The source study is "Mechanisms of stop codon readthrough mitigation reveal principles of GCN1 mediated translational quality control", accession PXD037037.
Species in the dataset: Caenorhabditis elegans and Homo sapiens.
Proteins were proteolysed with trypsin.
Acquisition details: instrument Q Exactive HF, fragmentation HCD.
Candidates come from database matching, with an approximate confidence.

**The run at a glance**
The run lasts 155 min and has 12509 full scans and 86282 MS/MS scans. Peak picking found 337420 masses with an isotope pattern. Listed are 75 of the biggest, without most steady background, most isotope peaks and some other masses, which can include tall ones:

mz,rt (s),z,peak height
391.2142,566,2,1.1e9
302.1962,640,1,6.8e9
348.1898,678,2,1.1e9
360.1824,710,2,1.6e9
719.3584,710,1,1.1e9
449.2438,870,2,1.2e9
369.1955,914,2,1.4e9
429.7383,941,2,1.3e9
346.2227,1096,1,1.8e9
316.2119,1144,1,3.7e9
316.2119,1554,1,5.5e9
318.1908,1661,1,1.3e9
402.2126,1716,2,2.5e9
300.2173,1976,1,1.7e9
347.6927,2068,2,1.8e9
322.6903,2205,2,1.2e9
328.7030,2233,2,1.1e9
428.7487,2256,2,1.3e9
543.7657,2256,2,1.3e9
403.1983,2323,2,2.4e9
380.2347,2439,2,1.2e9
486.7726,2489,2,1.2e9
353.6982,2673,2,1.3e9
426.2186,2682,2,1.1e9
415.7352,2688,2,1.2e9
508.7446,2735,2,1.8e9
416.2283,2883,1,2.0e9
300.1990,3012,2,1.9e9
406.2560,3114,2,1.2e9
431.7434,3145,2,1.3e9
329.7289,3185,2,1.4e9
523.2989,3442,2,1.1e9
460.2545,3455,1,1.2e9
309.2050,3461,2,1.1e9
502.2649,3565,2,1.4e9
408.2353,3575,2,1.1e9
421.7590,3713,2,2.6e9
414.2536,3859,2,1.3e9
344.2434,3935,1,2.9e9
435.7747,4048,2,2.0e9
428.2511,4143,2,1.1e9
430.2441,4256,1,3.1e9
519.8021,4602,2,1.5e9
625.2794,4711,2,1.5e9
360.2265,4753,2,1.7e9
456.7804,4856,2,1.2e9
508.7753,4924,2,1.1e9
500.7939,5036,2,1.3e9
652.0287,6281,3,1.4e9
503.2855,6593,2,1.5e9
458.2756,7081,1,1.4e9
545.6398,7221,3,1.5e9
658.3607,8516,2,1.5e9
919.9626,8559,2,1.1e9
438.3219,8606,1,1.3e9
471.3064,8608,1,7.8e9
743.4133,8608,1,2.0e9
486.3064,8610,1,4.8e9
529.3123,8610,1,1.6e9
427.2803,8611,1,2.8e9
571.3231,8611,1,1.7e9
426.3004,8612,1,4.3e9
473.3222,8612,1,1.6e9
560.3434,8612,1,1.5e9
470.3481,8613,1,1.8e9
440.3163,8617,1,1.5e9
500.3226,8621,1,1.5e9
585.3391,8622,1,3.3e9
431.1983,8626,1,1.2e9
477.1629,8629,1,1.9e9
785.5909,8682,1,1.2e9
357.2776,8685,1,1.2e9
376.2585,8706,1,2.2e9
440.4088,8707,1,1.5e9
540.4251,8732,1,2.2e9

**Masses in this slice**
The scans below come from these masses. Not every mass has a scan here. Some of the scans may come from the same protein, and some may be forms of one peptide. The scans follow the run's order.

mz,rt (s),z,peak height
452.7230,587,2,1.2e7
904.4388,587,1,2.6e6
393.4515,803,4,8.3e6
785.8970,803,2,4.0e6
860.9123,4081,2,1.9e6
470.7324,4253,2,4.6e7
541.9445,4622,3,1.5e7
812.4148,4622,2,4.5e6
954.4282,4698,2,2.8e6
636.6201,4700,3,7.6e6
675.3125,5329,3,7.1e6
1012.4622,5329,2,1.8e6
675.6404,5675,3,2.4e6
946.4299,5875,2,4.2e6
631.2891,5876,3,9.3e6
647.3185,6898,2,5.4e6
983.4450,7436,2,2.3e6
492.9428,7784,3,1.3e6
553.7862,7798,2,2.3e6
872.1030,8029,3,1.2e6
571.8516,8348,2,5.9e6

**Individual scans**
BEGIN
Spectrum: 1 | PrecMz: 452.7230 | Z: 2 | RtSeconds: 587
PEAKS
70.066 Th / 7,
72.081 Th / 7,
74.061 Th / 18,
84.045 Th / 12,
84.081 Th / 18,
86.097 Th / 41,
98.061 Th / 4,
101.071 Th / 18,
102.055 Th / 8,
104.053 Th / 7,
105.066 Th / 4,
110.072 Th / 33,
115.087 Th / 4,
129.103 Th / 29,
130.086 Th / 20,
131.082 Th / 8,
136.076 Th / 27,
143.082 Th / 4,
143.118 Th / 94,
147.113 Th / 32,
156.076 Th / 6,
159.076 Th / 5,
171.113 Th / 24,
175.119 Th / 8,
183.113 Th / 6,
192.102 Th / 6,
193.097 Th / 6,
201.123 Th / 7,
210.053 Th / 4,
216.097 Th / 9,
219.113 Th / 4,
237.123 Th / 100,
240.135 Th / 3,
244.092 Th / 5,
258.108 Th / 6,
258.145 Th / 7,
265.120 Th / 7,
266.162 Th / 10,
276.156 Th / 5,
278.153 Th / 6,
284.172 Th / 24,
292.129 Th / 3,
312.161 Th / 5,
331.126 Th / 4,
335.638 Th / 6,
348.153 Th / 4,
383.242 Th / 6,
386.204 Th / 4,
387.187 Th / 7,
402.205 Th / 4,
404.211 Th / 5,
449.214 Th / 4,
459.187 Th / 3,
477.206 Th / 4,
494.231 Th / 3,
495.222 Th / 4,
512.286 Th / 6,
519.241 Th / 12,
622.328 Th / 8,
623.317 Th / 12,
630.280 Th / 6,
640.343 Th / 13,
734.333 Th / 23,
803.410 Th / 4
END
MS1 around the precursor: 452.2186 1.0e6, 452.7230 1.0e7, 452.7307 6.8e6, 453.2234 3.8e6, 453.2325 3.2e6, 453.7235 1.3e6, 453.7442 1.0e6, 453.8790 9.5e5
Peak assignments: y1 = 147.113 | y2 = 276.156 | y3 = 404.211 | y4 = 519.241 | y6 = 734.333 | b2 = 171.113 | b3 = 258.145 | b4 = 386.204 | y1-H2O = 129.103 | y1-NH3 = 130.086 | y3-NH3 = 387.187 | y5-NH3 = 630.280 | b3-H2O = 240.135 | a2 = 143.118 | SQD internal = 331.126 | SQDQ internal = 459.187 | immonium E-H2O = 84.045 | immonium K-NH3 = 84.081 | immonium L/I = 86.097 | immonium Q = 101.071 | immonium E = 102.055
ID: GLSQDQEK [99%]

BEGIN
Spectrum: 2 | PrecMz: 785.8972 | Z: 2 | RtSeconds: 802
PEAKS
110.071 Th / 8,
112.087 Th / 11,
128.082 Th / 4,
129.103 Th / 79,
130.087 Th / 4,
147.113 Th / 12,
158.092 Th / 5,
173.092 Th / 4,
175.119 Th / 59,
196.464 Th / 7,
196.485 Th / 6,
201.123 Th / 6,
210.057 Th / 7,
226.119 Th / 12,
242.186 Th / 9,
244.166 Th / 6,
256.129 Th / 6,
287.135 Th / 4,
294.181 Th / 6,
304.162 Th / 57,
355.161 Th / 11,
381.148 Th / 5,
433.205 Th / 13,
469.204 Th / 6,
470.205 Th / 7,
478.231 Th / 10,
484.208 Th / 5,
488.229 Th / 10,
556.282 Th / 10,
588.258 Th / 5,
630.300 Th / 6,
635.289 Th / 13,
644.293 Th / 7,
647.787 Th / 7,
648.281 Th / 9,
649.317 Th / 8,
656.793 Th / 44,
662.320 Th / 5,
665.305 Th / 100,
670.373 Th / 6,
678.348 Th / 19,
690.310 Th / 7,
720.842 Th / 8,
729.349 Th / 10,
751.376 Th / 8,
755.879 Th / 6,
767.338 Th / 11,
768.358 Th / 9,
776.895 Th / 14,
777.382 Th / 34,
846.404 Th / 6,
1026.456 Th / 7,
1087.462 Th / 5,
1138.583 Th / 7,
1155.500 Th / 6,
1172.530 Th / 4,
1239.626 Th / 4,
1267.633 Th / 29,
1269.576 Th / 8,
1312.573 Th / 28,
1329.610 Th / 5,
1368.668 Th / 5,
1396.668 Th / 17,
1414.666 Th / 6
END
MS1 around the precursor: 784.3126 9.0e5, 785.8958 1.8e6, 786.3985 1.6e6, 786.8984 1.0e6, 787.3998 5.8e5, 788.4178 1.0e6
Peak assignments: y1 = 175.119 | y2 = 304.162 | y3 = 433.205 | y5 = 690.310 | y6 = 846.404 | y7²⁺ = 488.229 | y10 = 1329.610 | y10²⁺ = 665.305 | y11²⁺ = 729.349 | b2 = 242.186 | b9 = 1138.583 | b10 = 1267.633 | b11 = 1396.668 | y1-NH3 = 158.092 | y2-NH3 = 287.135 | y8-NH3 = 1087.462 | y10-NH3 = 1312.573 | y10-NH3²⁺ = 656.793 | y11-NH3²⁺ = 720.842 | a10 = 1239.626 | a11 = 1368.668 | precursor-H2O²⁺ = 776.895 | precursor-NH3²⁺ = 777.382 | PQ internal = 226.119 | PQE internal = 355.161 | PQEE internal = 484.208 | PQEERQ internal = 768.358 | immonium R-NH3 = 112.087
ID: LKPQEERQEEER [99%]

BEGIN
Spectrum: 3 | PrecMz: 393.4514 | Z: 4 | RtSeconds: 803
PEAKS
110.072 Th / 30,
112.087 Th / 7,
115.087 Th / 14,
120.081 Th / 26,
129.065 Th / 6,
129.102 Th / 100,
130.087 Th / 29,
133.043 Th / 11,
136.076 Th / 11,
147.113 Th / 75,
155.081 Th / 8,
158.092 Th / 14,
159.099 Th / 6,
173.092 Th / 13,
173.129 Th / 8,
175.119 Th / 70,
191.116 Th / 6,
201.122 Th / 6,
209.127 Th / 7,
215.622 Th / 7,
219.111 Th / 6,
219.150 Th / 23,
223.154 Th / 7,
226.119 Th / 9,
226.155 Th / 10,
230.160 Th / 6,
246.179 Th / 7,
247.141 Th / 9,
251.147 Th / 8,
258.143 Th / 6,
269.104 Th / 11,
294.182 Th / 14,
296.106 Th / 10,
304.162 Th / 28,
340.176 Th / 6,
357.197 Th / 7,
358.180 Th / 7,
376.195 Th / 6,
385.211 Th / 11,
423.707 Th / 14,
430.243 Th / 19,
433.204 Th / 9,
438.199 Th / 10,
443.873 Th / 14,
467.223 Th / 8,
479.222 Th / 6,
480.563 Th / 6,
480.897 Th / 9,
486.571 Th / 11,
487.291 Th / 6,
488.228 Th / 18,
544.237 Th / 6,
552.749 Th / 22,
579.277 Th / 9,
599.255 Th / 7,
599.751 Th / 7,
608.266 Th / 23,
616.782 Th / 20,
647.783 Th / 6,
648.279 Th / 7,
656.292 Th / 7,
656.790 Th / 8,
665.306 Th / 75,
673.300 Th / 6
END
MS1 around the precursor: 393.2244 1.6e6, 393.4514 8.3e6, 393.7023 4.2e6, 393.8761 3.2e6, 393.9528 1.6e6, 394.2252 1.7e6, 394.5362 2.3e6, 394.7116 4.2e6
Same neutral mass as scan 2, at another charge and at about the same time. Shared peaks include that scan's y1, y2, y3, y7²⁺ and y10²⁺.
Peak assignments: y1 = 175.119 | y2 = 304.162 | y3 = 433.204 | y6²⁺ = 423.707 | y7²⁺ = 488.228 | y8²⁺ = 552.749 | y9²⁺ = 616.782 | y10²⁺ = 665.306 | y10³⁺ = 443.873 | y11³⁺ = 486.571 | y1-NH3 = 158.092 | y4-H2O = 544.237 | y7-H2O²⁺ = 479.222 | y9-NH3²⁺ = 608.266 | y10-NH3²⁺ = 656.790 | immonium R-NH3 = 112.087
ID: LKPQEERQEEER [99%]

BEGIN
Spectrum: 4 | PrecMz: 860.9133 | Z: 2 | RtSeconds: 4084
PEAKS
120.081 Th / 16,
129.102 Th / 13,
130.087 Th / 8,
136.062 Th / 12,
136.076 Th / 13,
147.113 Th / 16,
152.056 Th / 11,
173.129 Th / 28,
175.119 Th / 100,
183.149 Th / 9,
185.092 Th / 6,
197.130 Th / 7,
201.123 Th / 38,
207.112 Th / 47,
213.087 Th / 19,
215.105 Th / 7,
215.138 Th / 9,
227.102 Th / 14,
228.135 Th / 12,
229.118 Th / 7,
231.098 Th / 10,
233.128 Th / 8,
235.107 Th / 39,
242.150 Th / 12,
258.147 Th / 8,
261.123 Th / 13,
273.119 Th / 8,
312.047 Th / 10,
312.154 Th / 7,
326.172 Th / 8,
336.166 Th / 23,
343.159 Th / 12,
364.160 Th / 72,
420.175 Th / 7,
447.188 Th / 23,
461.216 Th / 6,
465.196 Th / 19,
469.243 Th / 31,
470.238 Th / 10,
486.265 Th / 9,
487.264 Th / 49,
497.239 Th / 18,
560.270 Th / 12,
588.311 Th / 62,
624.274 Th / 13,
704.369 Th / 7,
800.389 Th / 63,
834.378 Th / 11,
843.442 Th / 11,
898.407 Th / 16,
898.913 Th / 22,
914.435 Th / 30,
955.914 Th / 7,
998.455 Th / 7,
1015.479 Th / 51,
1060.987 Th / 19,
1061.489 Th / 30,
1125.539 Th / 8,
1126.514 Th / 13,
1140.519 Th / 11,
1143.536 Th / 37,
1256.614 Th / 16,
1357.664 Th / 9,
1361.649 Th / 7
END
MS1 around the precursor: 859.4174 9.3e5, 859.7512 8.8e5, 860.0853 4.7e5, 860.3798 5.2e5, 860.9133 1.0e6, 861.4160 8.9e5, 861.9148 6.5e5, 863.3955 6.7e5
Peak assignments: y1 = 175.119 | y4 = 487.264 | y5 = 588.311 | y7 = 800.389 | y8 = 914.435 | y9 = 1015.479 | y10 = 1143.536 | y11 = 1256.614 | y12 = 1357.664 | b2 = 235.107 | b4 = 465.196 | y4-H2O = 469.243 | y4-NH3 = 470.238 | y9-NH3 = 998.455 | y10-H2O = 1125.539 | y10-NH3 = 1126.514 | b4-H2O = 447.188 | b5-H2O = 560.270 | a2 = 207.112 | PS internal = 185.092 | TL-H2O internal = 197.130 | PD internal = 213.087 | TL internal = 215.138 | ET internal = 231.098 | LQ internal = 242.150 | immonium F = 120.081
ID: SFETLQTNPDTPSQR [99%]

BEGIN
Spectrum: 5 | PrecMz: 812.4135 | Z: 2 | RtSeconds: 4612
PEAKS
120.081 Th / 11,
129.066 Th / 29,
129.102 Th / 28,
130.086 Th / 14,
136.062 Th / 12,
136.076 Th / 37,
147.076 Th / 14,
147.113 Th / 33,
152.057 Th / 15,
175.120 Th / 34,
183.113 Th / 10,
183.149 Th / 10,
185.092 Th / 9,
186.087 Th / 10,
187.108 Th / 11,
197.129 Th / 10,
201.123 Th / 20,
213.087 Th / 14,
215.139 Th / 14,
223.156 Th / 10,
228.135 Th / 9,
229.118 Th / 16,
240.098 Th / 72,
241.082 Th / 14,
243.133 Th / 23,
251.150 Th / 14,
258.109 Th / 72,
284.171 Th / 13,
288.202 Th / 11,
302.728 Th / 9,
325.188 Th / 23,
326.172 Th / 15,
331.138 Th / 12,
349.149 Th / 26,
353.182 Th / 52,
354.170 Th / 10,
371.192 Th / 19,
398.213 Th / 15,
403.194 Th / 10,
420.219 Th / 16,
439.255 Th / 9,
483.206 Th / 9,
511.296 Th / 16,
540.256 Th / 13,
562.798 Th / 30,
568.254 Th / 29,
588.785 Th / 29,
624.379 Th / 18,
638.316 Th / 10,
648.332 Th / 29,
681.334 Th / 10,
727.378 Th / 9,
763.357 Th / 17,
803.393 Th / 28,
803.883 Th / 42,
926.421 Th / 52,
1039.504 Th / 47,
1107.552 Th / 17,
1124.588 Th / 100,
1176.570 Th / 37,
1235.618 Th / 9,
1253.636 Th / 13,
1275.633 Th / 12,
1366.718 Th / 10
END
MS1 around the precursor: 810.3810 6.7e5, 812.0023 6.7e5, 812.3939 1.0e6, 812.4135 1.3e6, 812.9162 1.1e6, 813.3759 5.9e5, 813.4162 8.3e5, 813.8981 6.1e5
Peak assignments: y1 = 147.113 | y2 = 284.171 | y3 = 398.213 | y4 = 511.296 | y5 = 624.379 | y10 = 1124.588 | y10²⁺ = 562.798 | y11 = 1253.636 | y12 = 1366.718 | b2 = 258.109 | b3 = 371.192 | y1-H2O = 129.102 | y1-NH3 = 130.086 | y10-NH3 = 1107.552 | y11-H2O = 1235.618 | b2-H2O = 240.098 | b2-NH3 = 241.082 | b3-H2O = 353.182 | b3-NH3 = 354.170 | b4-NH3 = 483.206 | SV internal = 187.108 | LE-CO internal = 215.139 | LN internal = 228.135 | LE internal = 243.133
ID: EQLEPGC(cam)SVLLNHK [99%]
Probable second peptide in the scan: QGYVHLYDVESGTR, 2+, precursor 812.39. Ions: y1 = 175.120 | b2 = 186.087 | b3 = 349.149 | y4 = 420.219 | y6 = 648.332 | y7 = 763.357 | y8 = 926.421 | y9 = 1039.504 | y10 = 1176.570 | y11 = 1275.633

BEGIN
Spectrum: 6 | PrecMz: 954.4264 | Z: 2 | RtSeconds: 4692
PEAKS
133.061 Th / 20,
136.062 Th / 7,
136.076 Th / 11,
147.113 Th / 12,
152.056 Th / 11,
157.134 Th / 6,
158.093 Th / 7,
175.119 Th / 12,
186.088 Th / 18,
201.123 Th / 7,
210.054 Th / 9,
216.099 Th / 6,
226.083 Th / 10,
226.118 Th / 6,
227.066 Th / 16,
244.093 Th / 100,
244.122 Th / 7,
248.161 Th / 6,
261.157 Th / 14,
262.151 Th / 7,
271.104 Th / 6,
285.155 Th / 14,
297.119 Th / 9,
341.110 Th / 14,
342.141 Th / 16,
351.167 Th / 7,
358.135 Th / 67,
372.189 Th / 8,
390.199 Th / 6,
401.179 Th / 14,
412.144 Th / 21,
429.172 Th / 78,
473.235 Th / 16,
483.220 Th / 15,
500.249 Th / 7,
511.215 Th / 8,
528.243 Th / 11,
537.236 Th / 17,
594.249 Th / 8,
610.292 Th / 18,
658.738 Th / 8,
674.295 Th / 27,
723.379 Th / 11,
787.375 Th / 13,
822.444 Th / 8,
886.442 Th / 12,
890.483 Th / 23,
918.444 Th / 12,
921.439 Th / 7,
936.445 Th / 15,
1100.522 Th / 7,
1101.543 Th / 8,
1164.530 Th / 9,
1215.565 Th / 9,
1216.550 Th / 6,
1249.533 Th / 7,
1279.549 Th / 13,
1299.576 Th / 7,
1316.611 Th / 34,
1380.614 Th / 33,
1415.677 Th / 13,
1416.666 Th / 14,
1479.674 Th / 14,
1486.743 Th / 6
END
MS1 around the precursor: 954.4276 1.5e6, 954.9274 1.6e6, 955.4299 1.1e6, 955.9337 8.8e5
Peak assignments: y1 = 147.113 | y2 = 261.157 | y3 = 390.199 | y4 = 537.236 | y5 = 674.295 | y6 = 787.375 | y7 = 886.442 | y9 = 1164.530 | y10 = 1279.549 | y11 = 1380.614 | y12 = 1479.674 | b2 = 244.093 | b3 = 358.135 | b4 = 429.172 | b5 = 528.243 | y3-H2O = 372.189 | y4-CH4SO = 473.235 | y5-CH4SO = 610.292 | y6-CH4SO = 723.379 | y7-CH4SO = 822.444 | y10-CH4SO = 1215.565 | y11-CH4SO = 1316.611 | y12-CH4SO = 1415.677 | b2-H2O = 226.083 | b2-NH3 = 227.066 | b3-NH3 = 341.110 | b4-NH3 = 412.144 | b5-NH3 = 511.215 | b11-H2O = 1216.550 | a2 = 216.099 | a4 = 401.179 | a5 = 500.249 | NA-CO internal = 158.093 | NA internal = 186.088 | VT internal = 201.123 | NAV internal = 285.155 | immonium Y = 136.076
ID: DQNAVTDYDVLHM(ox)ENK [99%]

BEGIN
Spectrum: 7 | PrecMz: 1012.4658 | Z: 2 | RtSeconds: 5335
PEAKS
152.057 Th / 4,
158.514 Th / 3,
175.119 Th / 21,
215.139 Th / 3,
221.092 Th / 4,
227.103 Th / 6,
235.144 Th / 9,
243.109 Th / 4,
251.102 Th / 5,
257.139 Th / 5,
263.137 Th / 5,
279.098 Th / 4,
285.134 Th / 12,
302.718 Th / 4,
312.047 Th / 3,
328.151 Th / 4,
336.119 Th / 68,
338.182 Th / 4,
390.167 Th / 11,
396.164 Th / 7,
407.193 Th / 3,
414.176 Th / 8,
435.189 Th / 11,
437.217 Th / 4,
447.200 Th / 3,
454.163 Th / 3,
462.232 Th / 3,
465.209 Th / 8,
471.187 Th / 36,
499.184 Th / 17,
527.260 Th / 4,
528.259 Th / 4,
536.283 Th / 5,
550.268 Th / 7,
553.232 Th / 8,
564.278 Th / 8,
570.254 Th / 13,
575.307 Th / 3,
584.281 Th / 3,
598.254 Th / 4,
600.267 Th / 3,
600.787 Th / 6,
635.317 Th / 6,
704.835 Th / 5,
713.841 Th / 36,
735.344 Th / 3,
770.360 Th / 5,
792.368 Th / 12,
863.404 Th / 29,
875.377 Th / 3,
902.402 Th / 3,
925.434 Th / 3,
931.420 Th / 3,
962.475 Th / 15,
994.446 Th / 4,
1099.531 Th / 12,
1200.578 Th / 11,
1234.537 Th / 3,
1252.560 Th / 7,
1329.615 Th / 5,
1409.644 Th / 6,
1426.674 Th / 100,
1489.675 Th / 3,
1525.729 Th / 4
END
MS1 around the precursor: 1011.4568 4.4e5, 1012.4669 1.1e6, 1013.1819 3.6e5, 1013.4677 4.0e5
Peak assignments: y1 = 175.119 | y4 = 462.232 | y5 = 575.307 | y6 = 735.344 | y7 = 792.368 | y8 = 863.404 | y9 = 962.475 | y10 = 1099.531 | y10²⁺ = 550.268 | y11 = 1200.578 | y11²⁺ = 600.787 | y12 = 1329.615 | y13 = 1426.674 | y13²⁺ = 713.841 | y14 = 1525.729 | b2 = 221.092 | b3 = 336.119 | b4 = 499.184 | b5 = 598.254 | y13-NH3 = 1409.644 | y13-H2O²⁺ = 704.835 | a4 = 471.187 | a5 = 570.254 | LT internal = 215.139 | PE internal = 227.103 | YV-CO internal = 235.144 | DY-CO internal = 251.102 | YV internal = 263.137 | DY internal = 279.098 | PET internal = 328.151 | THV internal = 338.182 | GDYV internal = 435.189 | PETH internal = 465.209 | PETHV internal = 564.278 | PETHVA internal = 635.317
ID: YGDYVPETHVAGC(cam)LTADR [99%]

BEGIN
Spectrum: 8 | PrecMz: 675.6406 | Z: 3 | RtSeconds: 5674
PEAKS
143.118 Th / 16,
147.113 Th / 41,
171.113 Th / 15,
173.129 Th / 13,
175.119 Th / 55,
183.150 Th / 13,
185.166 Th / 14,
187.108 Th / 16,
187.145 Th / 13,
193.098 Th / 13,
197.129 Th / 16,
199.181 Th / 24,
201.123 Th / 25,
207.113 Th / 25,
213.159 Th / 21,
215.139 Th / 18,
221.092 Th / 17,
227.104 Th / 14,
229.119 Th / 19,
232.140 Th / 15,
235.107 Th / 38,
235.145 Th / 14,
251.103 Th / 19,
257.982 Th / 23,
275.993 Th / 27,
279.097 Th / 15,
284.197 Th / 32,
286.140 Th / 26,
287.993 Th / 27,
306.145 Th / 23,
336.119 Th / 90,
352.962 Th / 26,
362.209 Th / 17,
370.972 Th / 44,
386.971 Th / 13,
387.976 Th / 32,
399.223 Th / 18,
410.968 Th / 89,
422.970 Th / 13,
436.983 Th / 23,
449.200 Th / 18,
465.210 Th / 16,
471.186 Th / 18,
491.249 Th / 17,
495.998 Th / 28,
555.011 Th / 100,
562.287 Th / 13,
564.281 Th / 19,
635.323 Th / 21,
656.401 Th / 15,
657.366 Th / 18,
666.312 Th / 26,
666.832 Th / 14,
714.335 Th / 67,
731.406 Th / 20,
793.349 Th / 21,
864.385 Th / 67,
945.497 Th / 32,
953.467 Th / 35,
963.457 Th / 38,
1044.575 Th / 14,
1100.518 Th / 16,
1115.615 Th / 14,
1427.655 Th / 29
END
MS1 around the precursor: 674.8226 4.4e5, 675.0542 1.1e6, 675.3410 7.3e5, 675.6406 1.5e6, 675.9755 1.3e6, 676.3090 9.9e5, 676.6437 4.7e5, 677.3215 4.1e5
Peak assignments: -
ID: not identified

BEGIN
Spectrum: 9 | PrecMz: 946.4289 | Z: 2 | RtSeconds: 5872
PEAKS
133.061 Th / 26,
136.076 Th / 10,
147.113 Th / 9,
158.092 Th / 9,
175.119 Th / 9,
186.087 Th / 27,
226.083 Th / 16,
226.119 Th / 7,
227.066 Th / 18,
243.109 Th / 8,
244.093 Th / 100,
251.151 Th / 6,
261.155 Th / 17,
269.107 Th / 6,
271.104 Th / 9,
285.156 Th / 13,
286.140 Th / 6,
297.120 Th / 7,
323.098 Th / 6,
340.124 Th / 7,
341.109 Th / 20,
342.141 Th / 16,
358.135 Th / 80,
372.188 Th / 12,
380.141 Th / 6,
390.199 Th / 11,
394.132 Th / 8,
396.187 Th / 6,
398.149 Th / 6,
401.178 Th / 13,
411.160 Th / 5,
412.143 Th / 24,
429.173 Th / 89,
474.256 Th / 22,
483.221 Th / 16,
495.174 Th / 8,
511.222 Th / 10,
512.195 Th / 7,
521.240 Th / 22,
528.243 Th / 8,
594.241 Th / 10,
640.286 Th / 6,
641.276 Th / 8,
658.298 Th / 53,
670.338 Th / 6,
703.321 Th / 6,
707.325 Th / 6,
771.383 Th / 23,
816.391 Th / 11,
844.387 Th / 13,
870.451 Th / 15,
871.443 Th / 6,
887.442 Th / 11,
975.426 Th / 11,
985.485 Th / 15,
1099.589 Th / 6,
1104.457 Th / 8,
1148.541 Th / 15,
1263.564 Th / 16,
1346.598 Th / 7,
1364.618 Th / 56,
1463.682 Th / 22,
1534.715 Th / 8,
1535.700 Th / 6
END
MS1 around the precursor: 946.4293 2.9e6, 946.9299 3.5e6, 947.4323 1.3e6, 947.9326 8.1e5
Against scan 6, the neutral mass is about 15.99 Da lighter. Shared peaks include that scan's b2, b3, b4, b5, y1, y2 and y3. Moved by the same mass: scan 6's y4 to 521.240, y5 to 658.298, y6 to 771.383, y7 to 870.451, y9 to 1148.541.
Peak assignments: y1 = 147.113 | y2 = 261.155 | y3 = 390.199 | y4 = 521.240 | y5 = 658.298 | y6 = 771.383 | y7 = 870.451 | y8 = 985.485 | y9 = 1148.541 | y10 = 1263.564 | y11 = 1364.618 | y12 = 1463.682 | y13 = 1534.715 | b2 = 244.093 | b3 = 358.135 | b4 = 429.173 | b5 = 528.243 | y3-H2O = 372.188 | y5-H2O = 640.286 | y5-NH3 = 641.276 | y11-H2O = 1346.598 | b2-H2O = 226.083 | b2-NH3 = 227.066 | b3-H2O = 340.124 | b3-NH3 = 341.109 | b4-H2O = 411.160 | b4-NH3 = 412.143 | b10-NH3 = 1104.457 | a4 = 401.178 | NA-CO internal = 158.092 | NA internal = 186.087 | QN internal = 243.109 | LH internal = 251.151 | HM internal = 269.107 | NAV internal = 285.156 | HME-H2O internal = 380.141 | HME internal = 398.149 | TDYD internal = 495.174 | HMEN internal = 512.195 | immonium Y = 136.076
ID: DQNAVTDYDVLHMENK [99%]

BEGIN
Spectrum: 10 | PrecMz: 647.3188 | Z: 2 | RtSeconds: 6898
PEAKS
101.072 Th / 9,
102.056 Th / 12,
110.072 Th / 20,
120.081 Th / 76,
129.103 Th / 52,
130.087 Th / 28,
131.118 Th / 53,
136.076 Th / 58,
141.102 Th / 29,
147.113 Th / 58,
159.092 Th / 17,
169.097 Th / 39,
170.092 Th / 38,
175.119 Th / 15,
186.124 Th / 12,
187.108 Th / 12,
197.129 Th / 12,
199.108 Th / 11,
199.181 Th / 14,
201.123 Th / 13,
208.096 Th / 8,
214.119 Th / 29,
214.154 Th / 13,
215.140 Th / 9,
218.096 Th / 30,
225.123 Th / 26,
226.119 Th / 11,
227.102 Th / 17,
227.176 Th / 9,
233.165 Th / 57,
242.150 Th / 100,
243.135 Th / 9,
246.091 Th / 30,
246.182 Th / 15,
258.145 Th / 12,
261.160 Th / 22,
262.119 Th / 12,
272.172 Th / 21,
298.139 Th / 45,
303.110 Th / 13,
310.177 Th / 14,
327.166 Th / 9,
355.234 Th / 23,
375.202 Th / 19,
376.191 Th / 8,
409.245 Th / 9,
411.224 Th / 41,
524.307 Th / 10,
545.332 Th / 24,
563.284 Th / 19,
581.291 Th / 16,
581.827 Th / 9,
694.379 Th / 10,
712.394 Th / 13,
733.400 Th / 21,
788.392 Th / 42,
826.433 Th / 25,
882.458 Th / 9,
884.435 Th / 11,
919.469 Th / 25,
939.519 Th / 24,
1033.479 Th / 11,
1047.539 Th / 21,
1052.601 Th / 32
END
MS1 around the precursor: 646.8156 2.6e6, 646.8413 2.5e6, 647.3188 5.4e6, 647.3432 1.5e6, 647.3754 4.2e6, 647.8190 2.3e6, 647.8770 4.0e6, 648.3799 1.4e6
Peak assignments: y1 = 147.113 | y4 = 563.284 | y6 = 788.392 | y8 = 1033.479 | b2 = 261.160 | b3 = 375.202 | y1-H2O = 129.103 | y1-NH3 = 130.087 | y2-H2O = 258.145 | a2 = 233.165 | PQT internal = 327.166 | immonium Q = 101.072 | immonium E = 102.056 | immonium F = 120.081 | immonium W = 159.092
ID: LFNMPQTWEK [75%]
Probable second peptide in the scan: LQLLNSTLTYK, 2+, precursor 647.38. Ions: b2 = 242.150 | y2 = 310.177 | b3 = 355.234 | y3 = 411.224 | y4 = 524.307 | y7 = 826.433 | y8 = 939.519 | y9 = 1052.601

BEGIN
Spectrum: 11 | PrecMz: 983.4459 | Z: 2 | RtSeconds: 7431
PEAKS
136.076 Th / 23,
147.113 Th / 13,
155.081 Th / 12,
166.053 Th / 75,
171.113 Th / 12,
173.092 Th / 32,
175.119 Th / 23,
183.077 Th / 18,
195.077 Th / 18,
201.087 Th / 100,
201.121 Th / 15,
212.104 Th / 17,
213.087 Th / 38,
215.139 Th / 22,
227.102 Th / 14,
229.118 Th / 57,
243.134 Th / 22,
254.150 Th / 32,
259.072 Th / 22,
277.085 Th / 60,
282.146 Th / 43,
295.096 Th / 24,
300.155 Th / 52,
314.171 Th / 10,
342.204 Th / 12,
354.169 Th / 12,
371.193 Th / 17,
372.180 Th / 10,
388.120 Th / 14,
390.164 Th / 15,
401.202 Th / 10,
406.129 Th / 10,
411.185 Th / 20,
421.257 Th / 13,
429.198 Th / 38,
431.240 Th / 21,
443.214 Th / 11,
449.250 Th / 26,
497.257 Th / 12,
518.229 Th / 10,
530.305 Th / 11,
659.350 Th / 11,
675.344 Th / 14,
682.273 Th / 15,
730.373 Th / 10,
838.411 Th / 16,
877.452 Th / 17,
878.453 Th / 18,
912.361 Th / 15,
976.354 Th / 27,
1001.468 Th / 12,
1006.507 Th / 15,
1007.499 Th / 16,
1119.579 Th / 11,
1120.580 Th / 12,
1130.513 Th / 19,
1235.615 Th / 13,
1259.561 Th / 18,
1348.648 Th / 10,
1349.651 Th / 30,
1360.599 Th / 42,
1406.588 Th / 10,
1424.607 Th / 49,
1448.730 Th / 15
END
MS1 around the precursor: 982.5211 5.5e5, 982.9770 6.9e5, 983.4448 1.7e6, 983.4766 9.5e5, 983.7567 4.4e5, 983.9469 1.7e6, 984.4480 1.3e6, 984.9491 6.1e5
Peak assignments: y1 = 166.053 | y2 = 295.096 | y7 = 976.354 | y11 = 1424.607 | b2 = 201.087 | b3 = 300.155 | b4 = 429.198 | y2-H2O = 277.085 | y3-H2O = 406.129 | y7-CH4SO = 912.361 | y11-CH4SO = 1360.599 | y11-H2O = 1406.588 | b2-H2O = 183.077 | b3-H2O = 282.146 | b4-H2O = 411.185 | a2 = 173.092 | a4 = 401.202 | AV internal = 171.113 | LT internal = 215.139 | PE internal = 227.102 | VE internal = 229.118 | EL internal = 243.134 | VEL internal = 342.204 | PEY internal = 390.164 | PLTH internal = 449.250 | PLTHPE internal = 675.344 | PEYYE internal = 682.273 | immonium Y = 136.076
ID: EAVELPLTHPEYYEEM(ox) [90%]

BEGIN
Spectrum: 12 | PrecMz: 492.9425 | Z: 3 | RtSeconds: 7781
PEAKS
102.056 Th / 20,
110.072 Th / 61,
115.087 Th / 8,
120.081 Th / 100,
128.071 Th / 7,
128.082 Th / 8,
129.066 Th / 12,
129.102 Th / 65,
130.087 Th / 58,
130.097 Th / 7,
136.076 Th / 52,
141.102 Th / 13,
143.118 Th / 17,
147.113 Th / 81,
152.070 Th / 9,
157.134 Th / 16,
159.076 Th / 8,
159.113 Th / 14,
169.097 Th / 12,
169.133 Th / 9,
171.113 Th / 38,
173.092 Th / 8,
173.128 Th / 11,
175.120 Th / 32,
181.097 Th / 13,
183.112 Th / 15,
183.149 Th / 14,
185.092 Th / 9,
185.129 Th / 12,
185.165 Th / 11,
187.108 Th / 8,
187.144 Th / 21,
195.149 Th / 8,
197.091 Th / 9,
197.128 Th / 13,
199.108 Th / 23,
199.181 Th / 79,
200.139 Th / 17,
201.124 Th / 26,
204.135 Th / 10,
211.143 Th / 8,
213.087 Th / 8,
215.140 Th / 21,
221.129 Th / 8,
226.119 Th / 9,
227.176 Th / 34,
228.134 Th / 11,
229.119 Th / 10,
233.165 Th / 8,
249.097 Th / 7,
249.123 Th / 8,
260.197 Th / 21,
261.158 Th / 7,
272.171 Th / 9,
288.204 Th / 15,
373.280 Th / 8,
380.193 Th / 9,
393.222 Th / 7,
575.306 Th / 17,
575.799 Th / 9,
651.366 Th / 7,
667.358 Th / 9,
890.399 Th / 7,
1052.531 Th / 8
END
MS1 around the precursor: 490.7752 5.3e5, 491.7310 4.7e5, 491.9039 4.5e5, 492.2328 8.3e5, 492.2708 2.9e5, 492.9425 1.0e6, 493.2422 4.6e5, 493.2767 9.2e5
Peak assignments: y1 = 147.113 | y2 = 260.197 | y3 = 373.280 | y3²⁺ = 187.144 | y5 = 651.366 | y8 = 1052.531 | y9²⁺ = 575.306 | b2 = 227.176 | y1-H2O = 129.102 | y1-NH3 = 130.087 | a2 = 199.181 | TP-CO internal = 171.113 | TP-H2O internal = 181.097 | LT-H2O internal = 197.128 | TP internal = 199.108 | DI-CO internal = 201.124 | LT internal = 215.140 | TF-CO internal = 221.129 | DI internal = 229.119 | TF internal = 249.123 | immonium H = 110.072 | immonium F = 120.081 | immonium Y = 136.076
ID: LLTPTFH(ox)YDILK [55%]; else LLTP(ox)TFHYDILK [15%]

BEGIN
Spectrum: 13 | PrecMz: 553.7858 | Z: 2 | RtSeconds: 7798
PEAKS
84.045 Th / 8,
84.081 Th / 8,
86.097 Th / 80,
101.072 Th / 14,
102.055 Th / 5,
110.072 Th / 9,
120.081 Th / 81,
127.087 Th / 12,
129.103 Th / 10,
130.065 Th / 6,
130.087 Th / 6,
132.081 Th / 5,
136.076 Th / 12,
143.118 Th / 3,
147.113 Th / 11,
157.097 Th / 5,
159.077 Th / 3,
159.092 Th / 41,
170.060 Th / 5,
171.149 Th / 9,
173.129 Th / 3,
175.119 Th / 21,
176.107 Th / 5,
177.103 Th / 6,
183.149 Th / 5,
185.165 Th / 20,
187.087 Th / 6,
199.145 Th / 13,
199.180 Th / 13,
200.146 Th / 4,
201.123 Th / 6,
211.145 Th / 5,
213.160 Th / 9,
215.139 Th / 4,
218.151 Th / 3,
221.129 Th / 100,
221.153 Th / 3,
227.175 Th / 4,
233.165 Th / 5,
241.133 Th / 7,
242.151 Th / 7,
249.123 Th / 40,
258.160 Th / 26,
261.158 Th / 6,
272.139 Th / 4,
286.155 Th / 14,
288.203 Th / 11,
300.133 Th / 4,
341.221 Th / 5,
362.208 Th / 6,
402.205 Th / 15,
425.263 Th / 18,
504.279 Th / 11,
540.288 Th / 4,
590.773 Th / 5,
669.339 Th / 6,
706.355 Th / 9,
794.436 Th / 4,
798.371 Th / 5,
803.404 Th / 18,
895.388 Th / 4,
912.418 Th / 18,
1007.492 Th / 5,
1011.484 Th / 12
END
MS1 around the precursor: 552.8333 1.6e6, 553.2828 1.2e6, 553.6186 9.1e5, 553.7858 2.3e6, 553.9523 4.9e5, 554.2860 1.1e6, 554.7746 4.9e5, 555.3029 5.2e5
Peak assignments: y1 = 175.119 | y2 = 288.203 | y4 = 504.279 | y5 = 706.355 | y6 = 803.404 | y6²⁺ = 402.205 | y8 = 1007.492 | b2 = 157.097 | b3-H2O = 286.155 | a2 = 129.103 | immonium E-H2O = 84.045 | immonium L/I = 86.097 | immonium E = 102.055 | immonium F = 120.081 | immonium W = 159.092
ID: VGFPW(ox)SEIR [75%]

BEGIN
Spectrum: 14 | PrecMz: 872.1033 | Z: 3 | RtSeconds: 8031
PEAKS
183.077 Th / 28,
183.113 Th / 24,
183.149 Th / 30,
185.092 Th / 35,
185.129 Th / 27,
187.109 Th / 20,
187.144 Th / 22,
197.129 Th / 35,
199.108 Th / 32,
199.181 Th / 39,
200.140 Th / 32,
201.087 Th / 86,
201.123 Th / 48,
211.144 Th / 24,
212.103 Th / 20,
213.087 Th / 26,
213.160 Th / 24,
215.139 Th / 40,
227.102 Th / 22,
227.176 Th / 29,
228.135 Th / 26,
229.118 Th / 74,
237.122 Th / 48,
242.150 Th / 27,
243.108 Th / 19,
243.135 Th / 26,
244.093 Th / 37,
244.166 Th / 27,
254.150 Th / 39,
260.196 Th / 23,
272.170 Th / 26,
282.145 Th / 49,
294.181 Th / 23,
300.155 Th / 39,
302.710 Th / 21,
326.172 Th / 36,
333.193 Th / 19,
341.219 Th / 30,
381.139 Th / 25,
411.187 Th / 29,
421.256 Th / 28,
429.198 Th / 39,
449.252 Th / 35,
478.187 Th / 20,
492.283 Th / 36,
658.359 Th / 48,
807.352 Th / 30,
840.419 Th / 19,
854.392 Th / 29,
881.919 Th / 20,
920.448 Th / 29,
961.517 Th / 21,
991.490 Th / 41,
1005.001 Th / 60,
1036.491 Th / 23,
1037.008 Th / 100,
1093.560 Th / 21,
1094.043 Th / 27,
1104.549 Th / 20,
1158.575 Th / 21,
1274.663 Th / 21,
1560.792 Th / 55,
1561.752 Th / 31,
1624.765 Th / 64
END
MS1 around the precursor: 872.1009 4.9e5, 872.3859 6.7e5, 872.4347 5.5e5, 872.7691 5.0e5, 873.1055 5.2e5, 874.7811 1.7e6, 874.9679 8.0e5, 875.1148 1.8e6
Against scan 11, the neutral mass is about 648.41 Da heavier. The peaks in common include scan 11's b2, b3 and b4. Shifted by that mass: scan 11's y7 to 1624.765 (y13 here).
Peak assignments: y2 = 244.166 | y3 = 341.219 | y13 = 1624.765 | y17²⁺ = 1037.008 | y18²⁺ = 1093.560 | b2 = 201.087 | b3 = 300.155 | b4 = 429.198 | b2-H2O = 183.077 | b3-H2O = 282.145 | b4-H2O = 411.187 | PLTH internal = 449.252
ID: EAVELPLTHPEYYEEM(ox)GIRPPK [90%]

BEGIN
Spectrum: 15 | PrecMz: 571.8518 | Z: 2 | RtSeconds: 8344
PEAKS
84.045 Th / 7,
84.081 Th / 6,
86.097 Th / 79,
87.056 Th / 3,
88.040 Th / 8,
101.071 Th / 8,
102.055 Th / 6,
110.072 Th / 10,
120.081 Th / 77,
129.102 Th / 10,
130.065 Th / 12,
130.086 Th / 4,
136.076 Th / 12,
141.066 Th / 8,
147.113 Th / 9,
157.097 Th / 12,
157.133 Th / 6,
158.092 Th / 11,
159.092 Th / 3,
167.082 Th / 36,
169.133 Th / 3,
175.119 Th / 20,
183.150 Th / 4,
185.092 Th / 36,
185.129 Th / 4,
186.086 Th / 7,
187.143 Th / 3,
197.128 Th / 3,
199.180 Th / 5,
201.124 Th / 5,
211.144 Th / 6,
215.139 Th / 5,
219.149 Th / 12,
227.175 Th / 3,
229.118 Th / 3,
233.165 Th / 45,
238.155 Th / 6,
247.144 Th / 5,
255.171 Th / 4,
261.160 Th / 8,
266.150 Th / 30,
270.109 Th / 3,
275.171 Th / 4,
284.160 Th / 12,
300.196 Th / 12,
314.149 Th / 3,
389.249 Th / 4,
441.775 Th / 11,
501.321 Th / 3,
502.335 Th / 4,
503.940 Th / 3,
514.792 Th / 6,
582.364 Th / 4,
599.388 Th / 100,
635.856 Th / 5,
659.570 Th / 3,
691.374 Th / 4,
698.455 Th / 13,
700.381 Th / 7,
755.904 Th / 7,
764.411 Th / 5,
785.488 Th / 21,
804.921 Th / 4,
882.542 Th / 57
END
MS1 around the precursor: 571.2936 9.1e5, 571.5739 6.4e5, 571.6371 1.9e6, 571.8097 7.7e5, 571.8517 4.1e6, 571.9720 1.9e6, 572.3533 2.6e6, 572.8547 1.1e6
Peak assignments: y1 = 175.119 | y3 = 389.249 | y4 = 502.335 | y5 = 599.388 | y5²⁺ = 300.196 | y6 = 698.455 | y7 = 785.488 | y8 = 882.542 | y8²⁺ = 441.775 | b2 = 261.160 | y1-NH3 = 158.092 | y5-NH3 = 582.364 | a2 = 233.165 | PS-CO internal = 157.097 | PS-H2O internal = 167.082 | VP-CO internal = 169.133 | PI-CO internal = 183.150 | PS internal = 185.092 | IT-CO internal = 187.143 | VP internal = 197.128 | II-CO internal = 199.180 | PI internal = 211.144 | IT internal = 215.139 | II internal = 227.175 | PSV-H2O internal = 266.150 | PSV internal = 284.160 | immonium L/I = 86.097 | immonium F = 120.081
ID: LFPSVPIITR [99%]

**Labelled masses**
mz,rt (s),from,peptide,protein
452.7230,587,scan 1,GLSQDQEK,W03F9.1
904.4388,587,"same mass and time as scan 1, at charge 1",GLSQDQEK,W03F9.1
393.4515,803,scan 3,LKPQEERQEEER,rpt-2
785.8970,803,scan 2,LKPQEERQEEER,rpt-2
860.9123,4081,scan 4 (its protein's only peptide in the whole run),SFETLQTNPDTPSQR,rig-4 (rests on one peptide)
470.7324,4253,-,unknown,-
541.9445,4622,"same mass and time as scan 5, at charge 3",EQLEPGC(cam)SVLLNHK,rpt-2
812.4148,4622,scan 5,EQLEPGC(cam)SVLLNHK,rpt-2
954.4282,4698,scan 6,DQNAVTDYDVLHM(ox)ENK,erm-1
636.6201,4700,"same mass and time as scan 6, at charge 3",DQNAVTDYDVLHM(ox)ENK,erm-1
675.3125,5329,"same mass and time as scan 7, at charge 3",YGDYVPETHVAGC(cam)LTADR,erm-1
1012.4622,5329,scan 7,YGDYVPETHVAGC(cam)LTADR,erm-1
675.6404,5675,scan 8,unknown,-
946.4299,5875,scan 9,DQNAVTDYDVLHMENK,erm-1
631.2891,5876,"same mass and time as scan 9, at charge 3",DQNAVTDYDVLHMENK,erm-1
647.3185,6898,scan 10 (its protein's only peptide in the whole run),LFNMPQTWEK (uncertain),"Saposin B-type domain-containing protein (Q2XMZ1), if the peptide is right (rests on one peptide)"
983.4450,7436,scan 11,EAVELPLTHPEYYEEM(ox),rpt-2
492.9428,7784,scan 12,LLTPTFH(ox)YDILK (uncertain),"cyp-31a3, if the peptide is right"
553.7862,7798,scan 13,VGFPW(ox)SEIR (uncertain),"erm-1, if the peptide is right"
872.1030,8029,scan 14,EAVELPLTHPEYYEEM(ox)GIRPPK,rpt-2
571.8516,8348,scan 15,LFPSVPIITR,cyp-31a3

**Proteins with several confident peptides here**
- Scans 2, 3, 5, 11 and 14: 4 peptides of Probable 26S proteasome regulatory subunit 4 (rpt-2, O16368). These scans cover residues 88-99, 145-158 and 202-223 of its 443 residues.
- Scans 6, 7 and 9: 2 peptides of Moesin/ezrin/radixin homolog 1 (erm-1, G5EGU8). These scans cover residues 135-152 and 523-538 of its 566 residues. Scan 13 may belong here too.